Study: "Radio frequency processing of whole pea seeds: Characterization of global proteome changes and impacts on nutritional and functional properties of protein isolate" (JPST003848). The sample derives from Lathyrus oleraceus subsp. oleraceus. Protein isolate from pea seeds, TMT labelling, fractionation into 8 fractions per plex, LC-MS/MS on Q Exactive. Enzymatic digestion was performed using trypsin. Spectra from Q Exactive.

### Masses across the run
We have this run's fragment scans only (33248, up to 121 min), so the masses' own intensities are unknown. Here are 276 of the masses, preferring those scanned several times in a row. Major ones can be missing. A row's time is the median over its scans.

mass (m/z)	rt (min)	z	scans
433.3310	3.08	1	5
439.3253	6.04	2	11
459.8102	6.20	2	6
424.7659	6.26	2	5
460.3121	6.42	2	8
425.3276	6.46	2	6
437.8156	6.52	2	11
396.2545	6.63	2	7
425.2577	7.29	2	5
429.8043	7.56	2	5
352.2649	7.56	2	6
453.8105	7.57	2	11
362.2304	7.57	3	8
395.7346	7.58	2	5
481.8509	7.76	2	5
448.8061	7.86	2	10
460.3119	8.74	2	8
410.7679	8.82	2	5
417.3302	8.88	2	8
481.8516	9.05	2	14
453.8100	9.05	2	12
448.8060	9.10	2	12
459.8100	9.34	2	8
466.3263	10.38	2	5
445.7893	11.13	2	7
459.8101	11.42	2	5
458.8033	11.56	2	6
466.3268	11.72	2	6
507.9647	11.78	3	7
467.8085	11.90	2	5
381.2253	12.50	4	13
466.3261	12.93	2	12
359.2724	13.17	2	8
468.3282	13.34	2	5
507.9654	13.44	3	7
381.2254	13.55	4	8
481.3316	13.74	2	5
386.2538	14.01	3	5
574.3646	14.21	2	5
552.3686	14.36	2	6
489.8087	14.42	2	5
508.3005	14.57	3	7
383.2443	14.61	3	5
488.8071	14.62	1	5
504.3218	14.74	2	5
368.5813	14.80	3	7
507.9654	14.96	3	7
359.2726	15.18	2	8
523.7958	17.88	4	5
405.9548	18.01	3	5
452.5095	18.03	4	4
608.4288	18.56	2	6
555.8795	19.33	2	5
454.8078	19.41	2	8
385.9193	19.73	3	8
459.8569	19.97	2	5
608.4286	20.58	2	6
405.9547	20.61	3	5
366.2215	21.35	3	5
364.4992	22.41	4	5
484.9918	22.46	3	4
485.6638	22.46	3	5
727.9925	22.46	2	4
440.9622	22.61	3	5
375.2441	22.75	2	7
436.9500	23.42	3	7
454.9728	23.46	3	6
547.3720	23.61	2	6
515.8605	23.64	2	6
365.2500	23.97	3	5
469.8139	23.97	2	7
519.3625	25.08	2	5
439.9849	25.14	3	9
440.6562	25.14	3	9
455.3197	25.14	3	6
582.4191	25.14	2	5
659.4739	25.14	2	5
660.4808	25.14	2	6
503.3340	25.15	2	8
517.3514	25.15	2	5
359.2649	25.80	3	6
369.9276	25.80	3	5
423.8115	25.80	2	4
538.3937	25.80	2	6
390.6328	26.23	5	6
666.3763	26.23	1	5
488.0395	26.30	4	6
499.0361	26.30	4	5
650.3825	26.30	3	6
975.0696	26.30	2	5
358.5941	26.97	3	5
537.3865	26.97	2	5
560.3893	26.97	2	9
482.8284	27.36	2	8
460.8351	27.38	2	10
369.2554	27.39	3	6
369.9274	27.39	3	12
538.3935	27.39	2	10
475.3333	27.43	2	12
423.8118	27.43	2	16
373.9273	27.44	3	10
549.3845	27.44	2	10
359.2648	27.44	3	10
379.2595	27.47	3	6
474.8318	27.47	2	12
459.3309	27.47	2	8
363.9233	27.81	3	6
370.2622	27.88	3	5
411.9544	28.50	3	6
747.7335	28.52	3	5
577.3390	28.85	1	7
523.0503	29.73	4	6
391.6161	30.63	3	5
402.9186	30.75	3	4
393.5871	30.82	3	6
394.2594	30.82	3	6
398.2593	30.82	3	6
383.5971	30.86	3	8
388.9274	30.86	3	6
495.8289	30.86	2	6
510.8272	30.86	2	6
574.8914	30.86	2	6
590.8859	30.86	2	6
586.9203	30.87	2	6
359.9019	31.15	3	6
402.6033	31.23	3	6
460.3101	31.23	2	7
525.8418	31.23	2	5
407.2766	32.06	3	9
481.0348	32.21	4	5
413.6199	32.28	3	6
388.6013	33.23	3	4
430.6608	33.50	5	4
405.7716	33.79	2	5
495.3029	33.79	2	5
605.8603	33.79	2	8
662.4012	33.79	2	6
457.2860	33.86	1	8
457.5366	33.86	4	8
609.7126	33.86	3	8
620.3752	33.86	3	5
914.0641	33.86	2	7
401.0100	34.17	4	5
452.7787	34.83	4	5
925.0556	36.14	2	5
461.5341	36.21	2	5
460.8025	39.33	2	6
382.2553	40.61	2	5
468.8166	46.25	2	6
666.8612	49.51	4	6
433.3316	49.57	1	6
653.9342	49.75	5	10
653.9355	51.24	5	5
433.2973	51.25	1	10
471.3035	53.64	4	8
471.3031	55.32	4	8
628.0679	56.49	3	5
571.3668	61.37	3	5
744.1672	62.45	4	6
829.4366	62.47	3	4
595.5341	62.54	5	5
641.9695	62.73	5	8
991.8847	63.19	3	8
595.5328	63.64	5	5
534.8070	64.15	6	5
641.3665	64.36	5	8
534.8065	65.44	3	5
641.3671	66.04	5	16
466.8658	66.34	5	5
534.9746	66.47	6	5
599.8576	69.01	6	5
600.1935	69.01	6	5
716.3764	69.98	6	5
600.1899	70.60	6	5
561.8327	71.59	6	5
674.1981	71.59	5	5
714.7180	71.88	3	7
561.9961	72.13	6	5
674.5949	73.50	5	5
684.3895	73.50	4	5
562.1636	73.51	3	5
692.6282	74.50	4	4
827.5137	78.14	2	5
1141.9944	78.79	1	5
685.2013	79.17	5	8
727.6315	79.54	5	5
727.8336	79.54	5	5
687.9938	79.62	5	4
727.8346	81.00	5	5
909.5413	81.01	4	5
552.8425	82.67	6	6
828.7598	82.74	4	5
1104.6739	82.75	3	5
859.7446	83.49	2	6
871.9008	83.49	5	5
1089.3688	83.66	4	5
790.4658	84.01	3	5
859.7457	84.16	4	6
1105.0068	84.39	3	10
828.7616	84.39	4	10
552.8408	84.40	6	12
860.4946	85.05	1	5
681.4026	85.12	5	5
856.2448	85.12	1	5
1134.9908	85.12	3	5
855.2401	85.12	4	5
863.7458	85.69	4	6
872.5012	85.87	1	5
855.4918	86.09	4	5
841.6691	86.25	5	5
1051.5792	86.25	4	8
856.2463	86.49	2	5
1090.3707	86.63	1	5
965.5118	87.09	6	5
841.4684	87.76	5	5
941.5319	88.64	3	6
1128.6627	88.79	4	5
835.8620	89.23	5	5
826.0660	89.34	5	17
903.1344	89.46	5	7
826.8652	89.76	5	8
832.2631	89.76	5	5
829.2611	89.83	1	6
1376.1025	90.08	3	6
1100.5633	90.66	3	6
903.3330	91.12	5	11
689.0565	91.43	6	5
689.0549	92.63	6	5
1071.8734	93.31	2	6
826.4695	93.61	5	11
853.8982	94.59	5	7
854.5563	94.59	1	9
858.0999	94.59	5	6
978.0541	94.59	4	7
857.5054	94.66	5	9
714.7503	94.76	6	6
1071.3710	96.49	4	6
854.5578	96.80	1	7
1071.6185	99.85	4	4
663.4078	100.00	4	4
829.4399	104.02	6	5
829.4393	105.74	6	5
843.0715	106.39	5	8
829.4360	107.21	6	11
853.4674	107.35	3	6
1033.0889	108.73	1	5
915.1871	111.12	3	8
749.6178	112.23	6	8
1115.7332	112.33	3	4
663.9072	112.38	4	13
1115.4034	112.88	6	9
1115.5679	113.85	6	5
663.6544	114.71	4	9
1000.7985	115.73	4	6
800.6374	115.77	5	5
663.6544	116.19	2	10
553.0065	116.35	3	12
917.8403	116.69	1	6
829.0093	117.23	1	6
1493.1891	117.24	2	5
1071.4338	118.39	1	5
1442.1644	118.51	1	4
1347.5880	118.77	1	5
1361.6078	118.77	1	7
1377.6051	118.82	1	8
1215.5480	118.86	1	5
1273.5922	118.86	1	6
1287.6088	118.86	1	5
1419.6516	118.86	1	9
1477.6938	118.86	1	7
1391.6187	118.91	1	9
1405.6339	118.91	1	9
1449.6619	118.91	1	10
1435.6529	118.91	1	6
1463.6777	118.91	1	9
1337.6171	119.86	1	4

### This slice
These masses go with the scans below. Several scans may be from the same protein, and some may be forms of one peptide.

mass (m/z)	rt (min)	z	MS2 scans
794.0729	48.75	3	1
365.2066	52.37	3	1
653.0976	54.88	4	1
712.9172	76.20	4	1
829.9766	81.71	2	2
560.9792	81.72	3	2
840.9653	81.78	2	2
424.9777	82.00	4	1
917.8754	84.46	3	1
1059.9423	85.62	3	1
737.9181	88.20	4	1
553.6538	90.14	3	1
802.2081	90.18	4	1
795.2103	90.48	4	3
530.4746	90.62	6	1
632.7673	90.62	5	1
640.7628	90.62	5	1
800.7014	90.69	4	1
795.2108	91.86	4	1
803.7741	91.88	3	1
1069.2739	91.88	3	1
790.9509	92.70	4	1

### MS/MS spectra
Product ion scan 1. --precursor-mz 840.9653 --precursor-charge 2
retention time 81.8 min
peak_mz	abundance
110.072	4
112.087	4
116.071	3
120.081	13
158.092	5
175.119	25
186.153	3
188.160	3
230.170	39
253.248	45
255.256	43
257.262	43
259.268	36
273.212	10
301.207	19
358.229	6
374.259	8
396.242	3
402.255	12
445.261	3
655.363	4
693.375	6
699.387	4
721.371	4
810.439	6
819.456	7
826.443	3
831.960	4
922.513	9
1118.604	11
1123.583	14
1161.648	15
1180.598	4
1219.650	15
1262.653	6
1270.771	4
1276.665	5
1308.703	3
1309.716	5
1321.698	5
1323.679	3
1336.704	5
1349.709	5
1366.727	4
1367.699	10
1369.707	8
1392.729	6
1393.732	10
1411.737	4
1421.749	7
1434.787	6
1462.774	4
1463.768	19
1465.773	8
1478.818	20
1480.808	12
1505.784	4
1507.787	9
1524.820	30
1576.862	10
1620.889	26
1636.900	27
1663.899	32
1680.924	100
Peak identities: 175.119 -> y1 +R; 301.207 -> b1 +(tmt)-A; 402.255 -> b2 +T; 721.371 -> b5 +PAE(na); 1118.604 -> b9; 1336.704 -> b11 +AF; 1393.732 -> b12 +G; 158.092 -> y1-NH3; 1262.653 -> y12-NH3; 273.212 -> a1; 374.259 -> a2; 693.375 -> a5; 831.960 -> precursor-H2O^2+; 1680.924 -> precursor; 112.087 -> Imm-R-NH3; 120.081 -> Imm-F; 230.170 -> intact tag
Assignment: (tmt)-ATPAEVLANAFGLR plus a sodium ion in place of a proton (+21.982 Da), site not determined
Estimated confidence: likely

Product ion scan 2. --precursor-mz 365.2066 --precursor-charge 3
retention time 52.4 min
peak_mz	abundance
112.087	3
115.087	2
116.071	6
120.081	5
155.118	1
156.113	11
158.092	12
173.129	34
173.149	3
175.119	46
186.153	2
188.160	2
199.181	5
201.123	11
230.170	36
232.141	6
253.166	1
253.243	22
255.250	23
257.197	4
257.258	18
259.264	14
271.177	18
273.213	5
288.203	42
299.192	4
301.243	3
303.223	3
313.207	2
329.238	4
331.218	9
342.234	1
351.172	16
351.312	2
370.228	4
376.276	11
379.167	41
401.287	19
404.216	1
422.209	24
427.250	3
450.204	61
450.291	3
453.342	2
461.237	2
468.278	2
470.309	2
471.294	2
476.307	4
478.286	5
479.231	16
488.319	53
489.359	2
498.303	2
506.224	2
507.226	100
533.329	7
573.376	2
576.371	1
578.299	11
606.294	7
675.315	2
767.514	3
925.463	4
Peak identities: 175.119 -> y1 +R; 288.203 -> y2 +I; 401.287 -> y3 +L; 488.319 -> y4 +S; 379.167 -> b1 +[+229.1629]-C[+45.9877]; 450.204 -> b2 +A; 507.226 -> b3 +G; 606.294 -> b4 +V; 158.092 -> y1-NH3; 271.177 -> y2-NH3; 470.309 -> y4-H2O; 471.294 -> y4-NH3; 675.315 -> b5-H2O; 351.172 -> a1; 422.209 -> a2; 479.231 -> a3; 578.299 -> a4; 173.129 -> internal SL-CO; 201.123 -> internal SL; 112.087 -> Imm-R-NH3; 230.170 -> intact tag
Assignment: [+229.1629]-C[+45.9877]AGVSLIR
Estimated confidence: probable

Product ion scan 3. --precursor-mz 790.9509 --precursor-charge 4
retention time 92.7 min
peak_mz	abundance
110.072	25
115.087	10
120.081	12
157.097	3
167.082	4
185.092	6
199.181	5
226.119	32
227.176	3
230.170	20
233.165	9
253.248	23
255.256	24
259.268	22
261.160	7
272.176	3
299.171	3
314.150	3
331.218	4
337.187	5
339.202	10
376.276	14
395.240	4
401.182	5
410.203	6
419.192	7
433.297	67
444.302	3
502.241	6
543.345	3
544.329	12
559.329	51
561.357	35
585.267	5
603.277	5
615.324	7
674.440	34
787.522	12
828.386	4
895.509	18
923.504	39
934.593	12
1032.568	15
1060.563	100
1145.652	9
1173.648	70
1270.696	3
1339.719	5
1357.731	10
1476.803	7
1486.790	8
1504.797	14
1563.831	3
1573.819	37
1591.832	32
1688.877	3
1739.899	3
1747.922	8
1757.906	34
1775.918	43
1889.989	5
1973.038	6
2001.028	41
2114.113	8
Peak identities: 376.276 -> y1 +K(tmt); 433.297 -> y2 +G; 561.357 -> y3 +Q; 674.440 -> y4 +I; 787.522 -> y5 +I; 934.593 -> y6 +F; 331.218 -> b1 +(tmt)-T; 444.302 -> b2 +I; 559.329 -> b3 +D; 923.504 -> b7; 1060.563 -> b8 +H; 1173.648 -> b9 +L; 1270.696 -> b10 +P; 1357.731 -> b11 +S; 1504.797 -> b12 +F; 1591.832 -> b13 +S; 1688.877 -> b14 +P; 1775.918 -> b15 +S; 2001.028 -> b17 +PQ; 2114.113 -> b18 +L; 543.345 -> y3-H2O; 544.329 -> y3-NH3; 1339.719 -> b11-H2O; 1486.790 -> b12-H2O; 1573.819 -> b13-H2O; 1757.906 -> b15-H2O; 895.509 -> a7; 1032.568 -> a8; 1145.652 -> a9; 1476.803 -> a12; 1563.831 -> a13; 1747.922 -> a15; 1973.038 -> a17; 157.097 -> internal PS-CO; 167.082 -> internal PS-H2O; 185.092 -> internal PS; 199.181 -> internal LI-CO; 226.119 -> internal PQ; 227.176 -> internal LI; 233.165 -> internal IF-CO; 261.160 -> internal IF; 299.171 -> internal IQG; 339.202 -> internal PQL; 410.203 -> internal PSPQ; 419.192 -> internal PSFS; 502.241 -> internal PN(-nh3)GLH; 603.277 -> internal PSFSPS; 615.324 -> internal PN(-nh3)GLHL; 110.072 -> Imm-H; 120.081 -> Imm-F; 230.170 -> intact tag
Assignment: (tmt)-TIDPN(-nh3)GLHLPSFSPSPQLIFIIQGK(tmt)
Estimated confidence: likely

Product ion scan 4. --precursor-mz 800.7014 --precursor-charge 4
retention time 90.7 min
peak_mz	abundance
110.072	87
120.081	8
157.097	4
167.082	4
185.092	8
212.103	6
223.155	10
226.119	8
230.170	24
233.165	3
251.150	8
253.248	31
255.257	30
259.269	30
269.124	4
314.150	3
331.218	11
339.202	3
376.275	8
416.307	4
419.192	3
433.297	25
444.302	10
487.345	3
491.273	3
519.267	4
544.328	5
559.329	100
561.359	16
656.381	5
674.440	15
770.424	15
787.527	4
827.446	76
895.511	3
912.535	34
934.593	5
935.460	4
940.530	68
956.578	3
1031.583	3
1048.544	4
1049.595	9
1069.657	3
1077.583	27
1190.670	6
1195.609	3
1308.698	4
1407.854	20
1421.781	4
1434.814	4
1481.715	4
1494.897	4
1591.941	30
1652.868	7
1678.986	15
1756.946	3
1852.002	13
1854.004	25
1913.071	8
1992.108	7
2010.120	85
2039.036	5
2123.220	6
Peak identities: nothing assigned
Assignment: not identified

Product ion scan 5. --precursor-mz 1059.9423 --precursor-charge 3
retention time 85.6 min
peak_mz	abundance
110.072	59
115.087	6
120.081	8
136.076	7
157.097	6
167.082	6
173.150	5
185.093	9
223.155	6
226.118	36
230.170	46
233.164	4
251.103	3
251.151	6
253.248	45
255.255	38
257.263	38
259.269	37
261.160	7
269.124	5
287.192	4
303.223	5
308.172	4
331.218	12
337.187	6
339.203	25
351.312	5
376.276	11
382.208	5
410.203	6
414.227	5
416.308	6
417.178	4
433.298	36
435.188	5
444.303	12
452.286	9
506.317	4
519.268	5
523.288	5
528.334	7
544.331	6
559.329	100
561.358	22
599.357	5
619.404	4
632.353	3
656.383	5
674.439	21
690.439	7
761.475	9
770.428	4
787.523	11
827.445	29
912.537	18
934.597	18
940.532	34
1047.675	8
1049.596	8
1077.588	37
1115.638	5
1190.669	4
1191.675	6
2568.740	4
Peak identities: 376.276 -> y1 +K(tmt); 433.298 -> y2 +G; 561.358 -> y3 +Q; 674.439 -> y4 +I; 787.523 -> y5 +I; 934.597 -> y6 +F; 1047.675 -> y7 +I; 331.218 -> b1 +(tmt)-T; 444.303 -> b2 +I; 559.329 -> b3 +D; 656.383 -> b4 +P; 770.428 -> b5 +N; 827.445 -> b6 +G; 940.532 -> b7 +L; 1077.588 -> b8 +H; 1190.669 -> b9 +L; 544.331 -> y3-NH3; 303.223 -> a1; 416.308 -> a2; 912.537 -> a7; 1049.596 -> a8; 157.097 -> internal PS-CO; 167.082 -> internal PS-H2O; 185.093 -> internal PS; 223.155 -> internal LH-CO; 226.118 -> internal PQ; 233.164 -> internal IF-CO; 251.151 -> internal LH; 261.160 -> internal IF; 269.124 -> internal PNG; 308.172 -> internal GLH; 339.203 -> internal PQL; 382.208 -> internal PNGL; 410.203 -> internal PSPQ; 452.286 -> internal PQLI; 519.268 -> internal PNGLH; 523.288 -> internal PSPQL; 599.357 -> internal PQLIF; 632.353 -> internal PNGLHL; 110.072 -> Imm-H; 120.081 -> Imm-F; 230.170 -> intact tag
Assignment: (tmt)-TIDPNGLHLPSFSPSPQLIFIIQGK(tmt)
Estimated confidence: confident

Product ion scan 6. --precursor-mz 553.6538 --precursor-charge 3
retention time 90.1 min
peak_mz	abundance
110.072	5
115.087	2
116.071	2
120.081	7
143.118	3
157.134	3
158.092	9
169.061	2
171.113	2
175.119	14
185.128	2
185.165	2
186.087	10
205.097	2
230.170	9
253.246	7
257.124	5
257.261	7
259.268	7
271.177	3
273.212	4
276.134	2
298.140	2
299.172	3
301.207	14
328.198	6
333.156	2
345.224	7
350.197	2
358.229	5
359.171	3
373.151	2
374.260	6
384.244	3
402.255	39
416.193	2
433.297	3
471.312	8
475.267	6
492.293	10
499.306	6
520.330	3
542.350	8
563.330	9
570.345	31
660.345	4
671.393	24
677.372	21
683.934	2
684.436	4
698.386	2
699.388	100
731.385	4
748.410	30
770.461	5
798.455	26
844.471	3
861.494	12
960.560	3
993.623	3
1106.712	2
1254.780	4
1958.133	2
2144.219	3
Peak identities: 175.119 -> y1 +R; 345.224 -> y3 +GL; 492.293 -> y4 +F; 563.330 -> y5 +A; 677.372 -> y6 +N; 748.410 -> y7 +A; 861.494 -> y8 +L; 960.560 -> y9 +V; 301.207 -> b1 +(tmt)-A; 402.255 -> b2 +T; 499.306 -> b3 +P; 570.345 -> b4 +A; 699.388 -> b5 +E; 798.455 -> b6 +V; 158.092 -> y1-NH3; 271.177 -> y2-NH3; 328.198 -> y3-NH3; 475.267 -> y4-NH3; 660.345 -> y6-NH3; 731.385 -> y7-NH3; 844.471 -> y8-NH3; 384.244 -> b2-H2O; 273.212 -> a1; 374.260 -> a2; 471.312 -> a3; 542.350 -> a4; 671.393 -> a5; 770.461 -> a6; 143.118 -> internal GL-CO; 157.134 -> internal LA-CO; 171.113 -> internal GL; 185.128 -> internal LA; 186.087 -> internal AN; 205.097 -> internal FG; 257.124 -> internal ANA; 276.134 -> internal AFG; 298.140 -> internal PAE; 299.172 -> internal LAN; 333.156 -> internal NAF; 120.081 -> Imm-F; 230.170 -> intact tag
Assignment: (tmt)-ATPAEVLANAFGLR
Estimated confidence: confident

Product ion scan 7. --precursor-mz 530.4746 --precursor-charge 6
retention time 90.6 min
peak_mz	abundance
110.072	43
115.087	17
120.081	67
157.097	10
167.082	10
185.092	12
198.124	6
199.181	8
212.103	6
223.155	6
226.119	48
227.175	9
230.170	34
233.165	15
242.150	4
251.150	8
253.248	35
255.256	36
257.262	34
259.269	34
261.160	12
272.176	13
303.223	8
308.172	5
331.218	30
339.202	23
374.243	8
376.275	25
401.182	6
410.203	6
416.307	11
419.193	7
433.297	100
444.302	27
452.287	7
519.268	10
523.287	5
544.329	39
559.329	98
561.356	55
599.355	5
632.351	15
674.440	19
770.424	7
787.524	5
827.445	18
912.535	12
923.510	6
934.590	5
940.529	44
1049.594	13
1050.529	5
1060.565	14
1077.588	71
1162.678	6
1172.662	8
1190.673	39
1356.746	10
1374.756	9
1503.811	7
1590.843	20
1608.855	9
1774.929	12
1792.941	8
Same neutral mass as scan 5, at another charge, but 5 min later. Recurring here: scan 5's b8, b9, y1, y2, y3, y4, y5 and y6.
Peak identities: 376.275 -> y1 +K(tmt); 433.297 -> y2 +G; 561.356 -> y3 +Q; 674.440 -> y4 +I; 787.524 -> y5 +I; 934.590 -> y6 +F; 331.218 -> b1 +(tmt)-T; 444.302 -> b2 +I; 559.329 -> b3 +D; 770.424 -> b5 +PN; 827.445 -> b6 +G; 940.529 -> b7 +L; 1077.588 -> b8 +H; 1190.673 -> b9 +L; 1374.756 -> b11 +PS; 1608.855 -> b13 +FS; 1792.941 -> b15 +PS; 544.329 -> y3-NH3; 923.510 -> b7-NH3; 1060.565 -> b8-NH3; 1172.662 -> b9-H2O; 1356.746 -> b11-H2O; 1503.811 -> b12-H2O; 1590.843 -> b13-H2O; 1774.929 -> b15-H2O; 303.223 -> a1; 416.307 -> a2; 912.535 -> a7; 1049.594 -> a8; 1162.678 -> a9; 157.097 -> internal PS-CO; 167.082 -> internal PS-H2O; 185.092 -> internal PS; 198.124 -> internal PQ-CO; 199.181 -> internal LI-CO; 212.103 -> internal PN; 223.155 -> internal LH-CO; 226.119 -> internal PQ; 227.175 -> internal LI; 233.165 -> internal IF-CO; 242.150 -> internal QL; 251.150 -> internal LH; 261.160 -> internal IF; 308.172 -> internal GLH; 339.202 -> internal PQL; 374.243 -> internal LIF; 410.203 -> internal PSPQ; 419.193 -> internal PSFS; 452.287 -> internal PQLI; 519.268 -> internal PNGLH; 523.287 -> internal PSPQL; 599.355 -> internal PQLIF; 632.351 -> internal PNGLHL; 110.072 -> Imm-H; 120.081 -> Imm-F; 230.170 -> intact tag
Assignment: (tmt)-TIDPNGLHLPSFSPSPQLIFIIQGK(tmt)
Estimated confidence: confident

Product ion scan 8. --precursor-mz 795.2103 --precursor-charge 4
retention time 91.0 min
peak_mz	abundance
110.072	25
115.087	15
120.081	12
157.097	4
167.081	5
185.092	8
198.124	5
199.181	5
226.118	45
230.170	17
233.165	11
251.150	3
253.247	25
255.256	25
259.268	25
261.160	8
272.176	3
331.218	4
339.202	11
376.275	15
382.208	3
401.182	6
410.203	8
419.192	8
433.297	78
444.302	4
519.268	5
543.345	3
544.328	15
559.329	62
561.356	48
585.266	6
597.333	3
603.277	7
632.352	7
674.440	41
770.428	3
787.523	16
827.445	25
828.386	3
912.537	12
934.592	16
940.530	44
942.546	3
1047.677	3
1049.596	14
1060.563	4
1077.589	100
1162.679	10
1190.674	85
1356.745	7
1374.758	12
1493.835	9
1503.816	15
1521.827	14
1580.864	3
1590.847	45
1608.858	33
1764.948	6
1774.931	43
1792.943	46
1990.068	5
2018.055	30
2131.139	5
The same neutral mass as scan 5, in a different charge state, but 5 min later. Recurring here: that scan's b9, y1, y2, y3, y4, y5, y6 and y7.
Peak identities: 376.275 -> y1 +K(tmt); 433.297 -> y2 +G; 561.356 -> y3 +Q; 674.440 -> y4 +I; 787.523 -> y5 +I; 934.592 -> y6 +F; 1047.677 -> y7 +I; 331.218 -> b1 +(tmt)-T; 444.302 -> b2 +I; 559.329 -> b3 +D; 770.428 -> b5 +PN; 827.445 -> b6 +G; 940.530 -> b7 +L; 1077.589 -> b8 +H; 1190.674 -> b9 +L; 1374.758 -> b11 +PS; 1521.827 -> b12 +F; 1608.858 -> b13 +S; 1792.943 -> b15 +PS; 2018.055 -> b17 +PQ; 2131.139 -> b18 +L; 543.345 -> y3-H2O; 544.328 -> y3-NH3; 1060.563 -> b8-NH3; 1356.745 -> b11-H2O; 1503.816 -> b12-H2O; 1590.847 -> b13-H2O; 1774.931 -> b15-H2O; 912.537 -> a7; 1049.596 -> a8; 1162.679 -> a9; 1493.835 -> a12; 1580.864 -> a13; 1764.948 -> a15; 1990.068 -> a17; 157.097 -> internal PS-CO; 167.081 -> internal PS-H2O; 185.092 -> internal PS; 198.124 -> internal PQ-CO; 226.118 -> internal PQ; 233.165 -> internal IF-CO; 251.150 -> internal LH; 261.160 -> internal IF; 339.202 -> internal PQL; 382.208 -> internal PNGL; 410.203 -> internal PSPQ; 419.192 -> internal PSFS; 519.268 -> internal PNGLH; 603.277 -> internal PSFSPS; 632.352 -> internal PNGLHL; 110.072 -> Imm-H; 120.081 -> Imm-F; 230.170 -> intact tag
Assignment: (tmt)-TIDPNGLHLPSFSPSPQLIFIIQGK(tmt)
Estimated confidence: confident

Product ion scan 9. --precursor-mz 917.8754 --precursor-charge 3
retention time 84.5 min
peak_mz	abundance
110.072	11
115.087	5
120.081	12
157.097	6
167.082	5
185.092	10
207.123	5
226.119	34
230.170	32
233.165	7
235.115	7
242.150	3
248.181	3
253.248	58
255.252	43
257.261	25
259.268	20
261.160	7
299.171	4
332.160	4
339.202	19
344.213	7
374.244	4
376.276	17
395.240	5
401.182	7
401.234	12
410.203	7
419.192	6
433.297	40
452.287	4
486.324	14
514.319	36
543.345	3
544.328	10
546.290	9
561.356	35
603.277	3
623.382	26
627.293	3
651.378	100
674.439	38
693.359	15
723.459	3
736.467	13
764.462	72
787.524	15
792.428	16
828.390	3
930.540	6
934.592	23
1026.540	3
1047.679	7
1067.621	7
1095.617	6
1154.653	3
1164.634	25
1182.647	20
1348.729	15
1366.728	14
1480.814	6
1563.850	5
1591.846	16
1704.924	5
Compared with scan 7, the neutral mass is about 426.20 Da lighter. Recurring here: scan 7's y1, y2, y3, y4, y5 and y6. Moved by the same mass: scan 7's b7 to 514.319 (b3 here), b8 to 651.378 (b4 here), b9 to 764.462 (b5 here), b13 to 1182.647 (b9 here), b15 to 1366.728 (b11 here).
Peak identities: 376.276 -> y1 +K(tmt); 433.297 -> y2 +G; 561.356 -> y3 +Q; 674.439 -> y4 +I; 787.524 -> y5 +I; 934.592 -> y6 +F; 1047.679 -> y7 +I; 344.213 -> b1 +(tmt)-N; 401.234 -> b2 +G; 514.319 -> b3 +L; 651.378 -> b4 +H; 764.462 -> b5 +L; 1095.617 -> b8 +PSF; 1182.647 -> b9 +S; 1366.728 -> b11 +PS; 1591.846 -> b13 +PQ; 1704.924 -> b14 +L; 543.345 -> y3-H2O; 544.328 -> y3-NH3; 930.540 -> b7-H2O; 1164.634 -> b9-H2O; 1348.729 -> b11-H2O; 486.324 -> a3; 623.382 -> a4; 736.467 -> a5; 1067.621 -> a8; 1154.653 -> a9; 1563.850 -> a13; 157.097 -> internal PS-CO; 167.082 -> internal PS-H2O; 185.092 -> internal PS; 226.119 -> internal PQ; 233.165 -> internal IF-CO; 242.150 -> internal QL; 261.160 -> internal IF; 299.171 -> internal IQG; 332.160 -> internal PSF; 339.202 -> internal PQL; 374.244 -> internal LIF; 410.203 -> internal PSPQ; 419.192 -> internal PSFS; 452.287 -> internal PQLI; 603.277 -> internal PSFSPS; 110.072 -> Imm-H; 120.081 -> Imm-F; 230.170 -> intact tag
Assignment: (tmt)-NGLHLPSFSPSPQLIFIIQGK(tmt)
Estimated confidence: confident

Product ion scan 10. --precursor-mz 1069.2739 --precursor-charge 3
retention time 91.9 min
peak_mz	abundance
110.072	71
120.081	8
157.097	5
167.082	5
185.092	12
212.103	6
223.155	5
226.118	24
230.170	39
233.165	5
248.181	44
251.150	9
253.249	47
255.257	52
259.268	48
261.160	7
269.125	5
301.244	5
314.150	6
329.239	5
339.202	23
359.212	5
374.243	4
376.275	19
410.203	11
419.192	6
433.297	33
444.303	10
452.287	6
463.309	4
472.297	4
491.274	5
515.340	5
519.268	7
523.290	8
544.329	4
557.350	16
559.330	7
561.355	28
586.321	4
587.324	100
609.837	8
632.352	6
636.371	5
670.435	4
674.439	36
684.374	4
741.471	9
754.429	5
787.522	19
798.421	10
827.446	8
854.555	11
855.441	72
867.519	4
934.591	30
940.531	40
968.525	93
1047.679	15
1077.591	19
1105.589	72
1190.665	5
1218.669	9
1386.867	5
Compared with scan 8, the neutral mass is about 27.99 Da heavier. The peaks in common include scan 8's y1, y2, y3, y4, y5, y6 and y7. Moved by the same mass: scan 8's b1 to 359.212, b2 to 472.297, b3 to 587.324, b5 to 798.421, b6 to 855.441.
Peak identities: 376.275 -> y1 +K(tmt); 433.297 -> y2 +G; 561.355 -> y3 +Q; 674.439 -> y4 +I; 787.522 -> y5 +I; 934.591 -> y6 +F; 1047.679 -> y7 +I; 359.212 -> b1 +(tmt)-T(fo); 472.297 -> b2 +I; 587.324 -> b3 +D; 684.374 -> b4 +P; 798.421 -> b5 +N; 855.441 -> b6 +G; 968.525 -> b7 +L; 1105.589 -> b8 +H; 1218.669 -> b9 +L; 609.837 -> b9^2+; 544.329 -> y3-NH3; 444.303 -> a2; 559.330 -> a3; 827.446 -> a6; 940.531 -> a7; 1077.591 -> a8; 1190.665 -> a9; 157.097 -> internal PS-CO; 167.082 -> internal PS-H2O; 185.092 -> internal PS; 212.103 -> internal PN; 223.155 -> internal LH-CO; 226.118 -> internal PQ; 233.165 -> internal IF-CO; 251.150 -> internal LH; 261.160 -> internal IF; 269.125 -> internal PNG; 339.202 -> internal PQL; 374.243 -> internal LIF; 410.203 -> internal PSPQ; 419.192 -> internal PSFS; 452.287 -> internal PQLI; 519.268 -> internal PNGLH; 523.290 -> internal PSPQL; 632.352 -> internal PNGLHL; 636.371 -> internal PSPQLI; 110.072 -> Imm-H; 120.081 -> Imm-F; 230.170 -> intact tag
Assignment: (tmt)-T(fo)IDPNGLHLPSFSPSPQLIFIIQGK(tmt)
Estimated confidence: probable

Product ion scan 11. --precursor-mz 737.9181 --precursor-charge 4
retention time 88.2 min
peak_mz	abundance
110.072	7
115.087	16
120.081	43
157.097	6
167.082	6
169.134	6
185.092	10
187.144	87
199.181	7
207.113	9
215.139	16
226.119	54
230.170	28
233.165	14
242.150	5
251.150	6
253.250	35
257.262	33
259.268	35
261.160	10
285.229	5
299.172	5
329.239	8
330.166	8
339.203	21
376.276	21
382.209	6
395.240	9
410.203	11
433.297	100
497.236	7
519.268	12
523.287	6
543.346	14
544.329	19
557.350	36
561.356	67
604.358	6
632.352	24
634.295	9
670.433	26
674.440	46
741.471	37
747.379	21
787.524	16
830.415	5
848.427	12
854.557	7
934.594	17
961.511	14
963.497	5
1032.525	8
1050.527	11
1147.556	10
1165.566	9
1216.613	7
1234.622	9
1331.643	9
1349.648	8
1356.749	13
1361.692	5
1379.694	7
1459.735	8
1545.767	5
Relative to scan 7, this peptide measures about 229.16 Da lighter. Shared peaks include that scan's y1, y2, y3, y4, y5 and y6. Moved by the same mass: scan 7's b2 to 215.139, b3 to 330.166, b8 to 848.427, b9 to 961.511, b13 to 1379.694.
Peak identities: 376.276 -> y1 +K(tmt); 433.297 -> y2 +G; 561.356 -> y3 +Q; 674.440 -> y4 +I; 787.524 -> y5 +I; 934.594 -> y6 +F; 215.139 -> b2 +TI; 330.166 -> b3 +D; 848.427 -> b8; 961.511 -> b9 +L; 1379.694 -> b13; 543.346 -> y3-H2O; 544.329 -> y3-NH3; 830.415 -> b8-H2O; 1361.692 -> b13-H2O; 1459.735 -> b14-NH3; 1545.767 -> b15-H2O; 187.144 -> a2; 157.097 -> internal PS-CO; 167.082 -> internal PS-H2O; 185.092 -> internal PS; 226.119 -> internal PQ; 233.165 -> internal IF-CO; 242.150 -> internal QL; 251.150 -> internal LH; 261.160 -> internal IF; 299.172 -> internal IQG; 339.203 -> internal PQL; 382.209 -> internal PNGL; 410.203 -> internal PSPQ; 519.268 -> internal PNGLH; 523.287 -> internal PSPQL; 632.352 -> internal PNGLHL; 110.072 -> Imm-H; 120.081 -> Imm-F; 230.170 -> intact tag
Assignment: TIDPNGLHLPSFSPSPQLIFIIQGK(tmt)
Estimated confidence: probable

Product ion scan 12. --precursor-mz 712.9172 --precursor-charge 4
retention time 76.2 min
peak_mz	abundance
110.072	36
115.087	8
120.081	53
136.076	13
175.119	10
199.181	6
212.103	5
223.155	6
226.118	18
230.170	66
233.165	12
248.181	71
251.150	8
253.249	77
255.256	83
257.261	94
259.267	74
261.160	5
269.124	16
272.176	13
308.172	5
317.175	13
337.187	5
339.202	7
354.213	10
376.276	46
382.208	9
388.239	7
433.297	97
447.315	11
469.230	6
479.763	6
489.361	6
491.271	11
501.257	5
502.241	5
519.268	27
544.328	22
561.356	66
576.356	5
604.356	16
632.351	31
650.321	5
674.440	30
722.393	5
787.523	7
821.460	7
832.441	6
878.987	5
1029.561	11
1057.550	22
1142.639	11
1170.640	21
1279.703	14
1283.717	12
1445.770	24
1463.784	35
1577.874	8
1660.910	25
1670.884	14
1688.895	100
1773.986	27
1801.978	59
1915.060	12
Relative to scan 9, this peptide measures about 97.04 Da heavier. The peaks in common include scan 9's y1, y2, y3, y4 and y5. Moved by the same mass: that scan's b9 to 1279.703 (b10 here), b11 to 1463.784 (b12 here), b13 to 1688.895 (b14 here), b14 to 1801.978 (b15 here).
Peak identities: 376.276 -> y1 +K(tmt); 433.297 -> y2 +G; 561.356 -> y3 +Q; 674.440 -> y4 +I; 787.523 -> y5 +I; 1279.703 -> b10; 1463.784 -> b12 +PS; 1688.895 -> b14 +PQ; 1801.978 -> b15 +L; 1915.060 -> b16 +I; 544.328 -> y3-NH3; 1445.770 -> b12-H2O; 1670.884 -> b14-H2O; 1660.910 -> a14; 1773.986 -> a15; 308.172 -> internal GLH; 339.202 -> internal PQL; 110.072 -> Imm-H; 120.081 -> Imm-F; 230.170 -> intact tag
Assignment: (tmt)-PNGLHLPSFSPSPQLIFIIQGK(tmt)
Estimated confidence: probable

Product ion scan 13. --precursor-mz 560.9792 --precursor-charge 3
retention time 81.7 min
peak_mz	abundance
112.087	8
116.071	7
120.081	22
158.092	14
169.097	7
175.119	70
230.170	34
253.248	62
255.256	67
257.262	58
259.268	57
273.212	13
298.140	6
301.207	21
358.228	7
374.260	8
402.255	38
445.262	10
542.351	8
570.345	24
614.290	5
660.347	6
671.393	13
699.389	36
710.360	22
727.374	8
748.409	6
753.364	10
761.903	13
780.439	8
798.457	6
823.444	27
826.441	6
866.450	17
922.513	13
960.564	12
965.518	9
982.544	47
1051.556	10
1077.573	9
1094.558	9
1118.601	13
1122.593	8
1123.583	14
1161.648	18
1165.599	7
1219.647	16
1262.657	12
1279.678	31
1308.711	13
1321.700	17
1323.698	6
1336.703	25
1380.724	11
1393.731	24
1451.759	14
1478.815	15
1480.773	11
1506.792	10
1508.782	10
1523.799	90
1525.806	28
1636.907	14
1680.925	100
Peak identities: nothing assigned
Assignment: none found

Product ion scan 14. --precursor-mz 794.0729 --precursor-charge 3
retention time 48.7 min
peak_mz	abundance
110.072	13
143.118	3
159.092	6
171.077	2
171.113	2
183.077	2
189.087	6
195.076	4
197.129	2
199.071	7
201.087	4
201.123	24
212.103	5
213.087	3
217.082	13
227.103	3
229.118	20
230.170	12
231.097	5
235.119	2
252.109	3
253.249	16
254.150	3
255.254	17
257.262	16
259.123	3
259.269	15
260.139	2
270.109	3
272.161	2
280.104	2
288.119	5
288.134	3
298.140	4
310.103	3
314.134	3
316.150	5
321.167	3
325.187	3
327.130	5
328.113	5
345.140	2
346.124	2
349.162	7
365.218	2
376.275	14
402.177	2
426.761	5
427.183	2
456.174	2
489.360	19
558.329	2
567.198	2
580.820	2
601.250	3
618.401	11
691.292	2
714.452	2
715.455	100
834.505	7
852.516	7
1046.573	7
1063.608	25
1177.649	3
Peak identities: 376.275 -> y1 +K(tmt); 489.360 -> y2 +L; 618.401 -> y3 +E; 715.455 -> y4 +P; 852.516 -> y5 +H; 426.761 -> y5^2+; 1063.608 -> y7 +PN; 1177.649 -> y8 +N; 229.118 -> b2 +VE; 316.150 -> b3 +S; 834.505 -> y5-H2O; 1046.573 -> y7-NH3; 580.820 -> y8-NH3^2+; 298.140 -> b3-H2O; 427.183 -> b4-H2O; 201.123 -> a2; 143.118 -> internal GL-CO; 171.113 -> internal GL; 183.077 -> internal EA-H2O; 189.087 -> internal ES-CO; 199.071 -> internal ES-H2O; 201.087 -> internal EA; 212.103 -> internal NP; 213.087 -> internal TE-H2O; 217.082 -> internal ES; 227.103 -> internal PE; 231.097 -> internal TE; 235.119 -> internal HP; 252.109 -> internal NH; 254.150 -> internal GLT-H2O; 260.139 -> internal TW-CO; 270.109 -> internal SEA-H2O; 272.161 -> internal GLT; 288.119 -> internal SEA; 288.134 -> internal TW; 328.113 -> internal ESE-H2O; 345.140 -> internal SEAG; 346.124 -> internal ESE; 349.162 -> internal PNH; 402.177 -> internal TWN; 110.072 -> Imm-H; 159.092 -> Imm-W; 230.170 -> intact tag
Assignment: VESEAGLTETWNPNHPELK(tmt)
Estimated confidence: confident

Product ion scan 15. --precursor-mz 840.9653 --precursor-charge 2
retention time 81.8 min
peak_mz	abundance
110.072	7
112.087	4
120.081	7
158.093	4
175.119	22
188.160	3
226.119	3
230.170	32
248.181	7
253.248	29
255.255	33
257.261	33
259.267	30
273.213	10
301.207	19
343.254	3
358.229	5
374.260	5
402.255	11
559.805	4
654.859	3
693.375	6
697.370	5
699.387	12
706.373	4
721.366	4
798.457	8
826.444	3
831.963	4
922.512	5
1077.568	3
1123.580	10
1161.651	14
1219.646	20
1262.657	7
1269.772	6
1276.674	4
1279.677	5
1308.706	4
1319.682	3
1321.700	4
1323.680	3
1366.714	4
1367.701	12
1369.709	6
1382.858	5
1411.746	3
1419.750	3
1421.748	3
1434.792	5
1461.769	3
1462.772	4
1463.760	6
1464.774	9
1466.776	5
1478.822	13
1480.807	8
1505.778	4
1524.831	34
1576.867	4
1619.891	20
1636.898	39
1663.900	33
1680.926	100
Peak identities: 175.119 -> y1 +R; 1279.677 -> y12; 301.207 -> b1 +(tmt)-A; 402.255 -> b2 +T; 721.366 -> b5 +PAE(na); 158.093 -> y1-NH3; 1262.657 -> y12-NH3; 1319.682 -> b11-NH3; 273.213 -> a1; 374.260 -> a2; 693.375 -> a5; 831.963 -> precursor-H2O^2+; 1680.926 -> precursor; 112.087 -> Imm-R-NH3; 120.081 -> Imm-F; 230.170 -> intact tag
Assignment: (tmt)-ATPAEVLANAFGLR with a sodium ion in place of a proton (+21.982 Da); the site is not settled
Estimated confidence: possible

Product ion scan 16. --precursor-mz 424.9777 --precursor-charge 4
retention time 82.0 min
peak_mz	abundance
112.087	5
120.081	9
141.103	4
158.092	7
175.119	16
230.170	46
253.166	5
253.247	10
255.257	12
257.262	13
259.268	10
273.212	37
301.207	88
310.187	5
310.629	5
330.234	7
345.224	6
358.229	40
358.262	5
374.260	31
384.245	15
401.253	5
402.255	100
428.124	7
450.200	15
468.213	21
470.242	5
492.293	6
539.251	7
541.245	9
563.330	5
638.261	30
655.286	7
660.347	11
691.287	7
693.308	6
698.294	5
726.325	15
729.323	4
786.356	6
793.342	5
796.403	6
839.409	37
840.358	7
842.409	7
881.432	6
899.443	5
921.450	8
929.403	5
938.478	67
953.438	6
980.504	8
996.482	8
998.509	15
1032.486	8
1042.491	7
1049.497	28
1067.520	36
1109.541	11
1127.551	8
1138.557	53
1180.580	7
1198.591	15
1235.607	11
Peak identities: nothing assigned
Assignment: unassigned

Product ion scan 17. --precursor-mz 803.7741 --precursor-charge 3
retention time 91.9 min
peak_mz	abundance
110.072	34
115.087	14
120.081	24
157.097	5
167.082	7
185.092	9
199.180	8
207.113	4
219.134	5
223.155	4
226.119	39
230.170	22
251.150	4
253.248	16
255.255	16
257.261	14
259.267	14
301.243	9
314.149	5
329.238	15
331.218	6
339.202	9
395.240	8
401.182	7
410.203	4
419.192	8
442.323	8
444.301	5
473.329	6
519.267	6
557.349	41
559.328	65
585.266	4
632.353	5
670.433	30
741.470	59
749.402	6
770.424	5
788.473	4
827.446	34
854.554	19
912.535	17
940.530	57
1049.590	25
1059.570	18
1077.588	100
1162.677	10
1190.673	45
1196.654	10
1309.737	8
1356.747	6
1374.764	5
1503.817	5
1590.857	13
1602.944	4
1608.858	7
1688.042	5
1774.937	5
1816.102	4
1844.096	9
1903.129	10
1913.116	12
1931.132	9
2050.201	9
Compared with scan 7, the neutral mass is about 768.50 Da lighter. The peaks in common include that scan's b3, b5, b6, b7, b8, b9, b11 and b13.
Peak identities: 331.218 -> b1 +(tmt)-T; 444.301 -> b2 +I; 559.328 -> b3 +D; 770.424 -> b5 +PN; 827.446 -> b6 +G; 940.530 -> b7 +L; 1077.588 -> b8 +H; 1190.673 -> b9 +L; 1374.764 -> b11 +PS; 1608.858 -> b13 +FS; 1059.570 -> b8-H2O; 1356.747 -> b11-H2O; 1503.817 -> b12-H2O; 1590.857 -> b13-H2O; 1774.937 -> b15-H2O; 912.535 -> a7; 1049.590 -> a8; 1162.677 -> a9; 157.097 -> internal PS-CO; 167.082 -> internal PS-H2O; 185.092 -> internal PS; 223.155 -> internal LH-CO; 226.119 -> internal PQ; 251.150 -> internal LH; 339.202 -> internal PQL; 410.203 -> internal PSPQ; 419.192 -> internal PSFS; 519.267 -> internal PNGLH; 632.353 -> internal PNGLHL; 110.072 -> Imm-H; 120.081 -> Imm-F; 230.170 -> intact tag
Assignment: (tmt)-TIDPNGLHLPSFSPSPQLIF
Estimated confidence: confident

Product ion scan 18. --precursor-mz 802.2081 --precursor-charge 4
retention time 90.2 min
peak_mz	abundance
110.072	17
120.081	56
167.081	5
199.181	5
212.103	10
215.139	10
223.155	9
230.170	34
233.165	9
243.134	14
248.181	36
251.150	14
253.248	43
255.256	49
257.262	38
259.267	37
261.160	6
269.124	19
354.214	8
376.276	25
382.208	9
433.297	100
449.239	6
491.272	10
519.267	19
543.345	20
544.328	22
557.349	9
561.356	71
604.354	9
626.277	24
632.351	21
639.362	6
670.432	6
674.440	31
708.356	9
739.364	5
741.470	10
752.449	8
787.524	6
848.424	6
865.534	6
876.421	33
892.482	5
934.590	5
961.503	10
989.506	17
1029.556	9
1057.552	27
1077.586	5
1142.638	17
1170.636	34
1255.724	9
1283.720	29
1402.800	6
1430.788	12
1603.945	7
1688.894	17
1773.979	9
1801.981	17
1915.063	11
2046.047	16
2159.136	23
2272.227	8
Peak identities: 376.276 -> y1 +K(tmt); 433.297 -> y2 +G; 561.356 -> y3 +Q; 674.440 -> y4 +I; 787.524 -> y5 +I; 934.590 -> y6 +F; 1077.586 -> b8; 2046.047 -> b17; 2159.136 -> b18 +L; 2272.227 -> b19 +I; 543.345 -> y3-H2O; 544.328 -> y3-NH3; 1688.894 -> b14-NH3; 269.124 -> internal PNG; 382.208 -> internal PNGL; 519.267 -> internal PNGLH; 632.351 -> internal PNGLHL; 110.072 -> Imm-H; 120.081 -> Imm-F; 230.170 -> intact tag
Assignment: (tmt)-TIDPNGLHLPSFSPS(fo)PQLIFIIQGK(tmt)
Estimated confidence: unlikely
Close rivals: (tmt)-TIDPNGLHLPSFS(fo)PSPQLIFIIQGK(tmt) (unlikely); (tmt)-TIDPNGLHLPS(fo)FSPSPQLIFIIQGK(tmt) (unlikely)
These differ only in where the modification sits.

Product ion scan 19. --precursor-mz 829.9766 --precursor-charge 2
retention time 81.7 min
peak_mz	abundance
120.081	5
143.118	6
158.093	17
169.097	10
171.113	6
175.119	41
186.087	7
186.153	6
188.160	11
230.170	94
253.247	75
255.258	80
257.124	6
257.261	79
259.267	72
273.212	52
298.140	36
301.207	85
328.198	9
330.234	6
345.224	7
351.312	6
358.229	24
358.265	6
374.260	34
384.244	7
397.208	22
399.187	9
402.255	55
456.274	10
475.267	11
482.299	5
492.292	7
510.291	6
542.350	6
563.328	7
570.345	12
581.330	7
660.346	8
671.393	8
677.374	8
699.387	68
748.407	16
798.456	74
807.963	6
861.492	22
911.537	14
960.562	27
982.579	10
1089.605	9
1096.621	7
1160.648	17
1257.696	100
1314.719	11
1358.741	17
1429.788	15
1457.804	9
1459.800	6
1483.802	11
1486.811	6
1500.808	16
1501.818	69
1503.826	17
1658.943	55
Same neutral mass as scan 6, at another charge, but 8 min earlier. Shared peaks include scan 6's y1, y3, y4, y5, y6, y7, y8 and y9.
Peak identities: 175.119 -> y1 +R; 345.224 -> y3 +GL; 492.292 -> y4 +F; 563.328 -> y5 +A; 677.374 -> y6 +N; 748.407 -> y7 +A; 861.492 -> y8 +L; 960.562 -> y9 +V; 1089.605 -> y10 +E; 1160.648 -> y11 +A; 1257.696 -> y12 +P; 1358.741 -> y13 +T; 301.207 -> b1 +(tmt)-A; 402.255 -> b2 +T; 570.345 -> b4 +PA; 699.387 -> b5 +E; 798.456 -> b6 +V; 911.537 -> b7 +L; 982.579 -> b8 +A; 1096.621 -> b9 +N; 1314.719 -> b11 +AF; 158.093 -> y1-NH3; 328.198 -> y3-NH3; 475.267 -> y4-NH3; 660.346 -> y6-NH3; 384.244 -> b2-H2O; 273.212 -> a1; 374.260 -> a2; 542.350 -> a4; 671.393 -> a5; 1658.943 -> precursor; 143.118 -> internal GL-CO; 169.097 -> internal PA; 171.113 -> internal GL; 186.087 -> internal AN; 257.124 -> internal ANA; 298.140 -> internal PAE; 397.208 -> internal PAEV; 399.187 -> internal TPAE; 510.291 -> internal PAEVL; 581.330 -> internal PAEVLA; 120.081 -> Imm-F; 230.170 -> intact tag
Assignment: (tmt)-ATPAEVLANAFGLR
Estimated confidence: confident

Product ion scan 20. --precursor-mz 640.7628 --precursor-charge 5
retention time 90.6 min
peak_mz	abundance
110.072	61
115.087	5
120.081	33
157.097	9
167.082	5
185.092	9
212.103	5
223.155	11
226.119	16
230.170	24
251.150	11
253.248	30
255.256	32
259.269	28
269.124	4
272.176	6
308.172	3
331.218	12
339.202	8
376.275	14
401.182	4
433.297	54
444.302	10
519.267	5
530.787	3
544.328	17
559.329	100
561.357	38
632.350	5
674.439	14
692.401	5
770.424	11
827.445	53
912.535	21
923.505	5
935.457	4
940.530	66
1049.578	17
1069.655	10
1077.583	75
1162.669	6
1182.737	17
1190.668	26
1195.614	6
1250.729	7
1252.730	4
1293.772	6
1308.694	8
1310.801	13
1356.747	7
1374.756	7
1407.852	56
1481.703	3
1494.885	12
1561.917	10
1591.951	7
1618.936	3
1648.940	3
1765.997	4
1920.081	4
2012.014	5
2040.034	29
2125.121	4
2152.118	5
Peak identities: nothing assigned
Assignment: unassigned

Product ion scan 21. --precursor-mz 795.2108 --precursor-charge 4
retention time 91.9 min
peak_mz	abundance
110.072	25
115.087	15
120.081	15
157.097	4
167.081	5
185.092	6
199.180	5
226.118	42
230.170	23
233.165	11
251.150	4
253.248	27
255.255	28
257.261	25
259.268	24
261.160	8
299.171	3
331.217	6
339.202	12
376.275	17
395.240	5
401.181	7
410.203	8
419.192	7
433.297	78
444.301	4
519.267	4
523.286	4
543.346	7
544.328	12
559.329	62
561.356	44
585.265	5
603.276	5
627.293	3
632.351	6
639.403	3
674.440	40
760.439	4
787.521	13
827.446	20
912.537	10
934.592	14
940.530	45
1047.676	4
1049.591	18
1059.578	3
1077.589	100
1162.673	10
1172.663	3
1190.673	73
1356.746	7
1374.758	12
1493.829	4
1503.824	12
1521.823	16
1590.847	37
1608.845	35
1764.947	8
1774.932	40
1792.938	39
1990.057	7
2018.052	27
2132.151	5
The same precursor as scan 8. The peaks in common include scan 8's b17, y1, y2, y3, y4, y5, y6 and y7.
Peak identities: 376.275 -> y1 +K(tmt); 433.297 -> y2 +G; 561.356 -> y3 +Q; 674.440 -> y4 +I; 787.521 -> y5 +I; 934.592 -> y6 +F; 1047.676 -> y7 +I; 331.217 -> b1 +(tmt)-T; 444.301 -> b2 +I; 559.329 -> b3 +D; 827.446 -> b6 +PNG; 940.530 -> b7 +L; 1077.589 -> b8 +H; 1190.673 -> b9 +L; 1374.758 -> b11 +PS; 1521.823 -> b12 +F; 1608.845 -> b13 +S; 1792.938 -> b15 +PS; 2018.052 -> b17 +PQ; 543.346 -> y3-H2O; 544.328 -> y3-NH3; 1059.578 -> b8-H2O; 1172.663 -> b9-H2O; 1356.746 -> b11-H2O; 1503.824 -> b12-H2O; 1590.847 -> b13-H2O; 1774.932 -> b15-H2O; 912.537 -> a7; 1049.591 -> a8; 1162.673 -> a9; 1493.829 -> a12; 1764.947 -> a15; 1990.057 -> a17; 157.097 -> internal PS-CO; 167.081 -> internal PS-H2O; 185.092 -> internal PS; 226.118 -> internal PQ; 233.165 -> internal IF-CO; 251.150 -> internal LH; 261.160 -> internal IF; 299.171 -> internal IQG; 339.202 -> internal PQL; 410.203 -> internal PSPQ; 419.192 -> internal PSFS; 519.267 -> internal PNGLH; 523.286 -> internal PSPQL; 603.276 -> internal PSFSPS; 632.351 -> internal PNGLHL; 110.072 -> Imm-H; 120.081 -> Imm-F; 230.170 -> intact tag
Assignment: (tmt)-TIDPNGLHLPSFSPSPQLIFIIQGK(tmt)
Estimated confidence: confident

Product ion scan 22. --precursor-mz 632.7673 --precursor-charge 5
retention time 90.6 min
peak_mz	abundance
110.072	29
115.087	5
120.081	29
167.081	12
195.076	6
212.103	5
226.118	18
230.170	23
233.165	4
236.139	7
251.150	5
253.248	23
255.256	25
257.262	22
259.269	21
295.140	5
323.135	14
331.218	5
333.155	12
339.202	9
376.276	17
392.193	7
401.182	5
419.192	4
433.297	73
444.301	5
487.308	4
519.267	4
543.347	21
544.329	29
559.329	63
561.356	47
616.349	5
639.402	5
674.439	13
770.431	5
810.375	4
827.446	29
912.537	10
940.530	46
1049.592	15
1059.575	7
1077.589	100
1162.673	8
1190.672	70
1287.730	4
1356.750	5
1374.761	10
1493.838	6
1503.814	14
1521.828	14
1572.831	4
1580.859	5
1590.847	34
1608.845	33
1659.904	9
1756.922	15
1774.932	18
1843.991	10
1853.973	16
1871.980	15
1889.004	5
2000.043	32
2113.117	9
Against scan 7, this peptide measures about 18.00 Da lighter. Shared peaks include that scan's b7, b8, b9, b11, y1, y2, y3 and y4. Moved by the same mass: that scan's b13 to 1590.847, b15 to 1774.932.
Peak identities: 376.276 -> y1 +K(tmt); 433.297 -> y2 +G; 561.356 -> y3 +Q; 674.439 -> y4 +I; 331.218 -> b1 +(tmt)-T; 444.301 -> b2 +I; 559.329 -> b3 +D; 770.431 -> b5 +PN; 827.446 -> b6 +G; 940.530 -> b7 +L; 1077.589 -> b8 +H; 1190.672 -> b9 +L; 1287.730 -> b10 +P; 1374.761 -> b11 +S; 1521.828 -> b12 +F; 1590.847 -> b13 +S(-h2o); 1774.932 -> b15 +PS; 1871.980 -> b16 +P; 2000.043 -> b17 +Q; 2113.117 -> b18 +L; 543.347 -> y3-H2O; 544.329 -> y3-NH3; 1059.575 -> b8-H2O; 1356.750 -> b11-H2O; 1503.814 -> b12-H2O; 1572.831 -> b13-H2O; 1756.922 -> b15-H2O; 1853.973 -> b16-H2O; 912.537 -> a7; 1049.592 -> a8; 1162.673 -> a9; 1493.838 -> a12; 1843.991 -> a16; 167.081 -> internal S(-h2o)P; 212.103 -> internal PN; 226.118 -> internal PQ; 251.150 -> internal LH; 339.202 -> internal PQL; 401.182 -> internal PSFS(-h2o); 519.267 -> internal PNGLH; 110.072 -> Imm-H; 120.081 -> Imm-F; 230.170 -> intact tag
Assignment: (tmt)-TIDPNGLHLPSFS(-h2o)PSPQLIFIIQGK(tmt)
Estimated confidence: possible
Close rivals: (tmt)-TIDPNGLHLPSFSPS(-h2o)PQLIFIIQGK(tmt) (unlikely)
These differ only in where the modification sits.

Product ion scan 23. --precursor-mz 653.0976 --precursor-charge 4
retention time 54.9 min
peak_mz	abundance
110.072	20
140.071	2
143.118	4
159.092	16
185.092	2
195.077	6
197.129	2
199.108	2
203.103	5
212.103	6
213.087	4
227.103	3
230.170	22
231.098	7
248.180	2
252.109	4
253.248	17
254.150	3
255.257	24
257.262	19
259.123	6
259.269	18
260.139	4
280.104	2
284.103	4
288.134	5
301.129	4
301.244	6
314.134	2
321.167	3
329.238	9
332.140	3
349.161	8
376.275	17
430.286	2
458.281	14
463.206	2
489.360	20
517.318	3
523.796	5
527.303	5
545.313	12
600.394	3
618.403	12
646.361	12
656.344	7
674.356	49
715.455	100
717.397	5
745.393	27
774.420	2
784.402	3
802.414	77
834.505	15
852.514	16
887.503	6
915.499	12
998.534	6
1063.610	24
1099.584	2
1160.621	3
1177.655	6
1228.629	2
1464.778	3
Relative to scan 14, this peptide measures about 229.16 Da heavier. Recurring here: that scan's y1, y2, y3, y4, y5, y7 and y8. Shifted by that mass: scan 14's b2 to 458.281, b3 to 545.313.
Peak identities: 376.275 -> y1 +K(tmt); 489.360 -> y2 +L; 618.403 -> y3 +E; 715.455 -> y4 +P; 852.514 -> y5 +H; 1063.610 -> y7 +PN; 1177.655 -> y8 +N; 1464.778 -> y10 +TW; 329.238 -> b1 +(tmt)-V; 458.281 -> b2 +E; 545.313 -> b3 +S; 674.356 -> b4 +E; 745.393 -> b5 +A; 802.414 -> b6 +G; 915.499 -> b7 +L; 600.394 -> y3-H2O; 834.505 -> y5-H2O; 523.796 -> y7-NH3^2+; 1160.621 -> y8-NH3; 527.303 -> b3-H2O; 656.344 -> b4-H2O; 784.402 -> b6-H2O; 998.534 -> b8-H2O; 1228.629 -> b10-H2O; 301.244 -> a1; 430.286 -> a2; 517.318 -> a3; 646.361 -> a4; 717.397 -> a5; 774.420 -> a6; 887.503 -> a7; 199.108 -> internal PE-CO; 203.103 -> internal TE-CO; 212.103 -> internal NP; 213.087 -> internal TE-H2O; 227.103 -> internal PE; 231.098 -> internal TE; 252.109 -> internal NH; 260.139 -> internal TW-CO; 288.134 -> internal TW; 301.129 -> internal WN; 349.161 -> internal PNH; 463.206 -> internal NPNH; 110.072 -> Imm-H; 159.092 -> Imm-W; 230.170 -> intact tag
Assignment: (tmt)-VESEAGLTETWNPNHPELK(tmt)
Estimated confidence: confident

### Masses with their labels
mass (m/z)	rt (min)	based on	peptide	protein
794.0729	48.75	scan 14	VESEAGLTETWNPNHPELK(tmt)	LEGJ
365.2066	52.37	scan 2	[+229.1629]-C[+45.9877]AGVSLIR	LEGJ
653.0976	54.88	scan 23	(tmt)-VESEAGLTETWNPNHPELK(tmt)	LEGJ
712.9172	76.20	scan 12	(tmt)-PNGLHLPSFSPSPQLIFIIQGK(tmt)	LEGJ
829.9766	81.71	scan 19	(tmt)-ATPAEVLANAFGLR	a variant or close relative of LEGJ
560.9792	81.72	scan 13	not assigned	-
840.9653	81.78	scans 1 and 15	(tmt)-ATPAEVLANAFGLR plus a sodium ion in place of a proton (+21.982 Da), site not determined (uncertain)	a variant or close relative of LEGJ, if the peptide is right
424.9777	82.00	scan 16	not assigned	-
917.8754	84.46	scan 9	(tmt)-NGLHLPSFSPSPQLIFIIQGK(tmt)	LEGJ
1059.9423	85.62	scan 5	(tmt)-TIDPNGLHLPSFSPSPQLIFIIQGK(tmt)	LEGJ
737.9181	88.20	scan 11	TIDPNGLHLPSFSPSPQLIFIIQGK(tmt)	LEGJ
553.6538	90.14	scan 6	(tmt)-ATPAEVLANAFGLR	a variant or close relative of LEGJ
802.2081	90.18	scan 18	(tmt)-TIDPNGLHLPSFSPS(fo)PQLIFIIQGK(tmt) (only a guess)	LEGJ, if the peptide is right
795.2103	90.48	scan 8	(tmt)-TIDPNGLHLPSFSPSPQLIFIIQGK(tmt)	LEGJ
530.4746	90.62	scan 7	(tmt)-TIDPNGLHLPSFSPSPQLIFIIQGK(tmt)	LEGJ
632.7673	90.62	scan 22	(tmt)-TIDPNGLHLPSFS(-h2o)PSPQLIFIIQGK(tmt) (site uncertain)	LEGJ
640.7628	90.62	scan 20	not assigned	-
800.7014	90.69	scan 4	not assigned	-
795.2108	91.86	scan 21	(tmt)-TIDPNGLHLPSFSPSPQLIFIIQGK(tmt)	LEGJ
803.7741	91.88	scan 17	(tmt)-TIDPNGLHLPSFSPSPQLIF	LEGJ
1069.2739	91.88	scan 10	(tmt)-T(fo)IDPNGLHLPSFSPSPQLIFIIQGK(tmt)	LEGJ
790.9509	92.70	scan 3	(tmt)-TIDPN(-nh3)GLHLPSFSPSPQLIFIIQGK(tmt) (uncertain)	LEGJ, if the peptide is right

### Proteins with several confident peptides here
- Scans 2, 5, 6, 7, 8, 9, 10, 11, 12, 14, 17, 19, 21, 22 and 23: 7 peptides of Legumin J (LEGJ, P05692) or of its close relatives. Scans 1, 3, 15 and 18 may belong here too.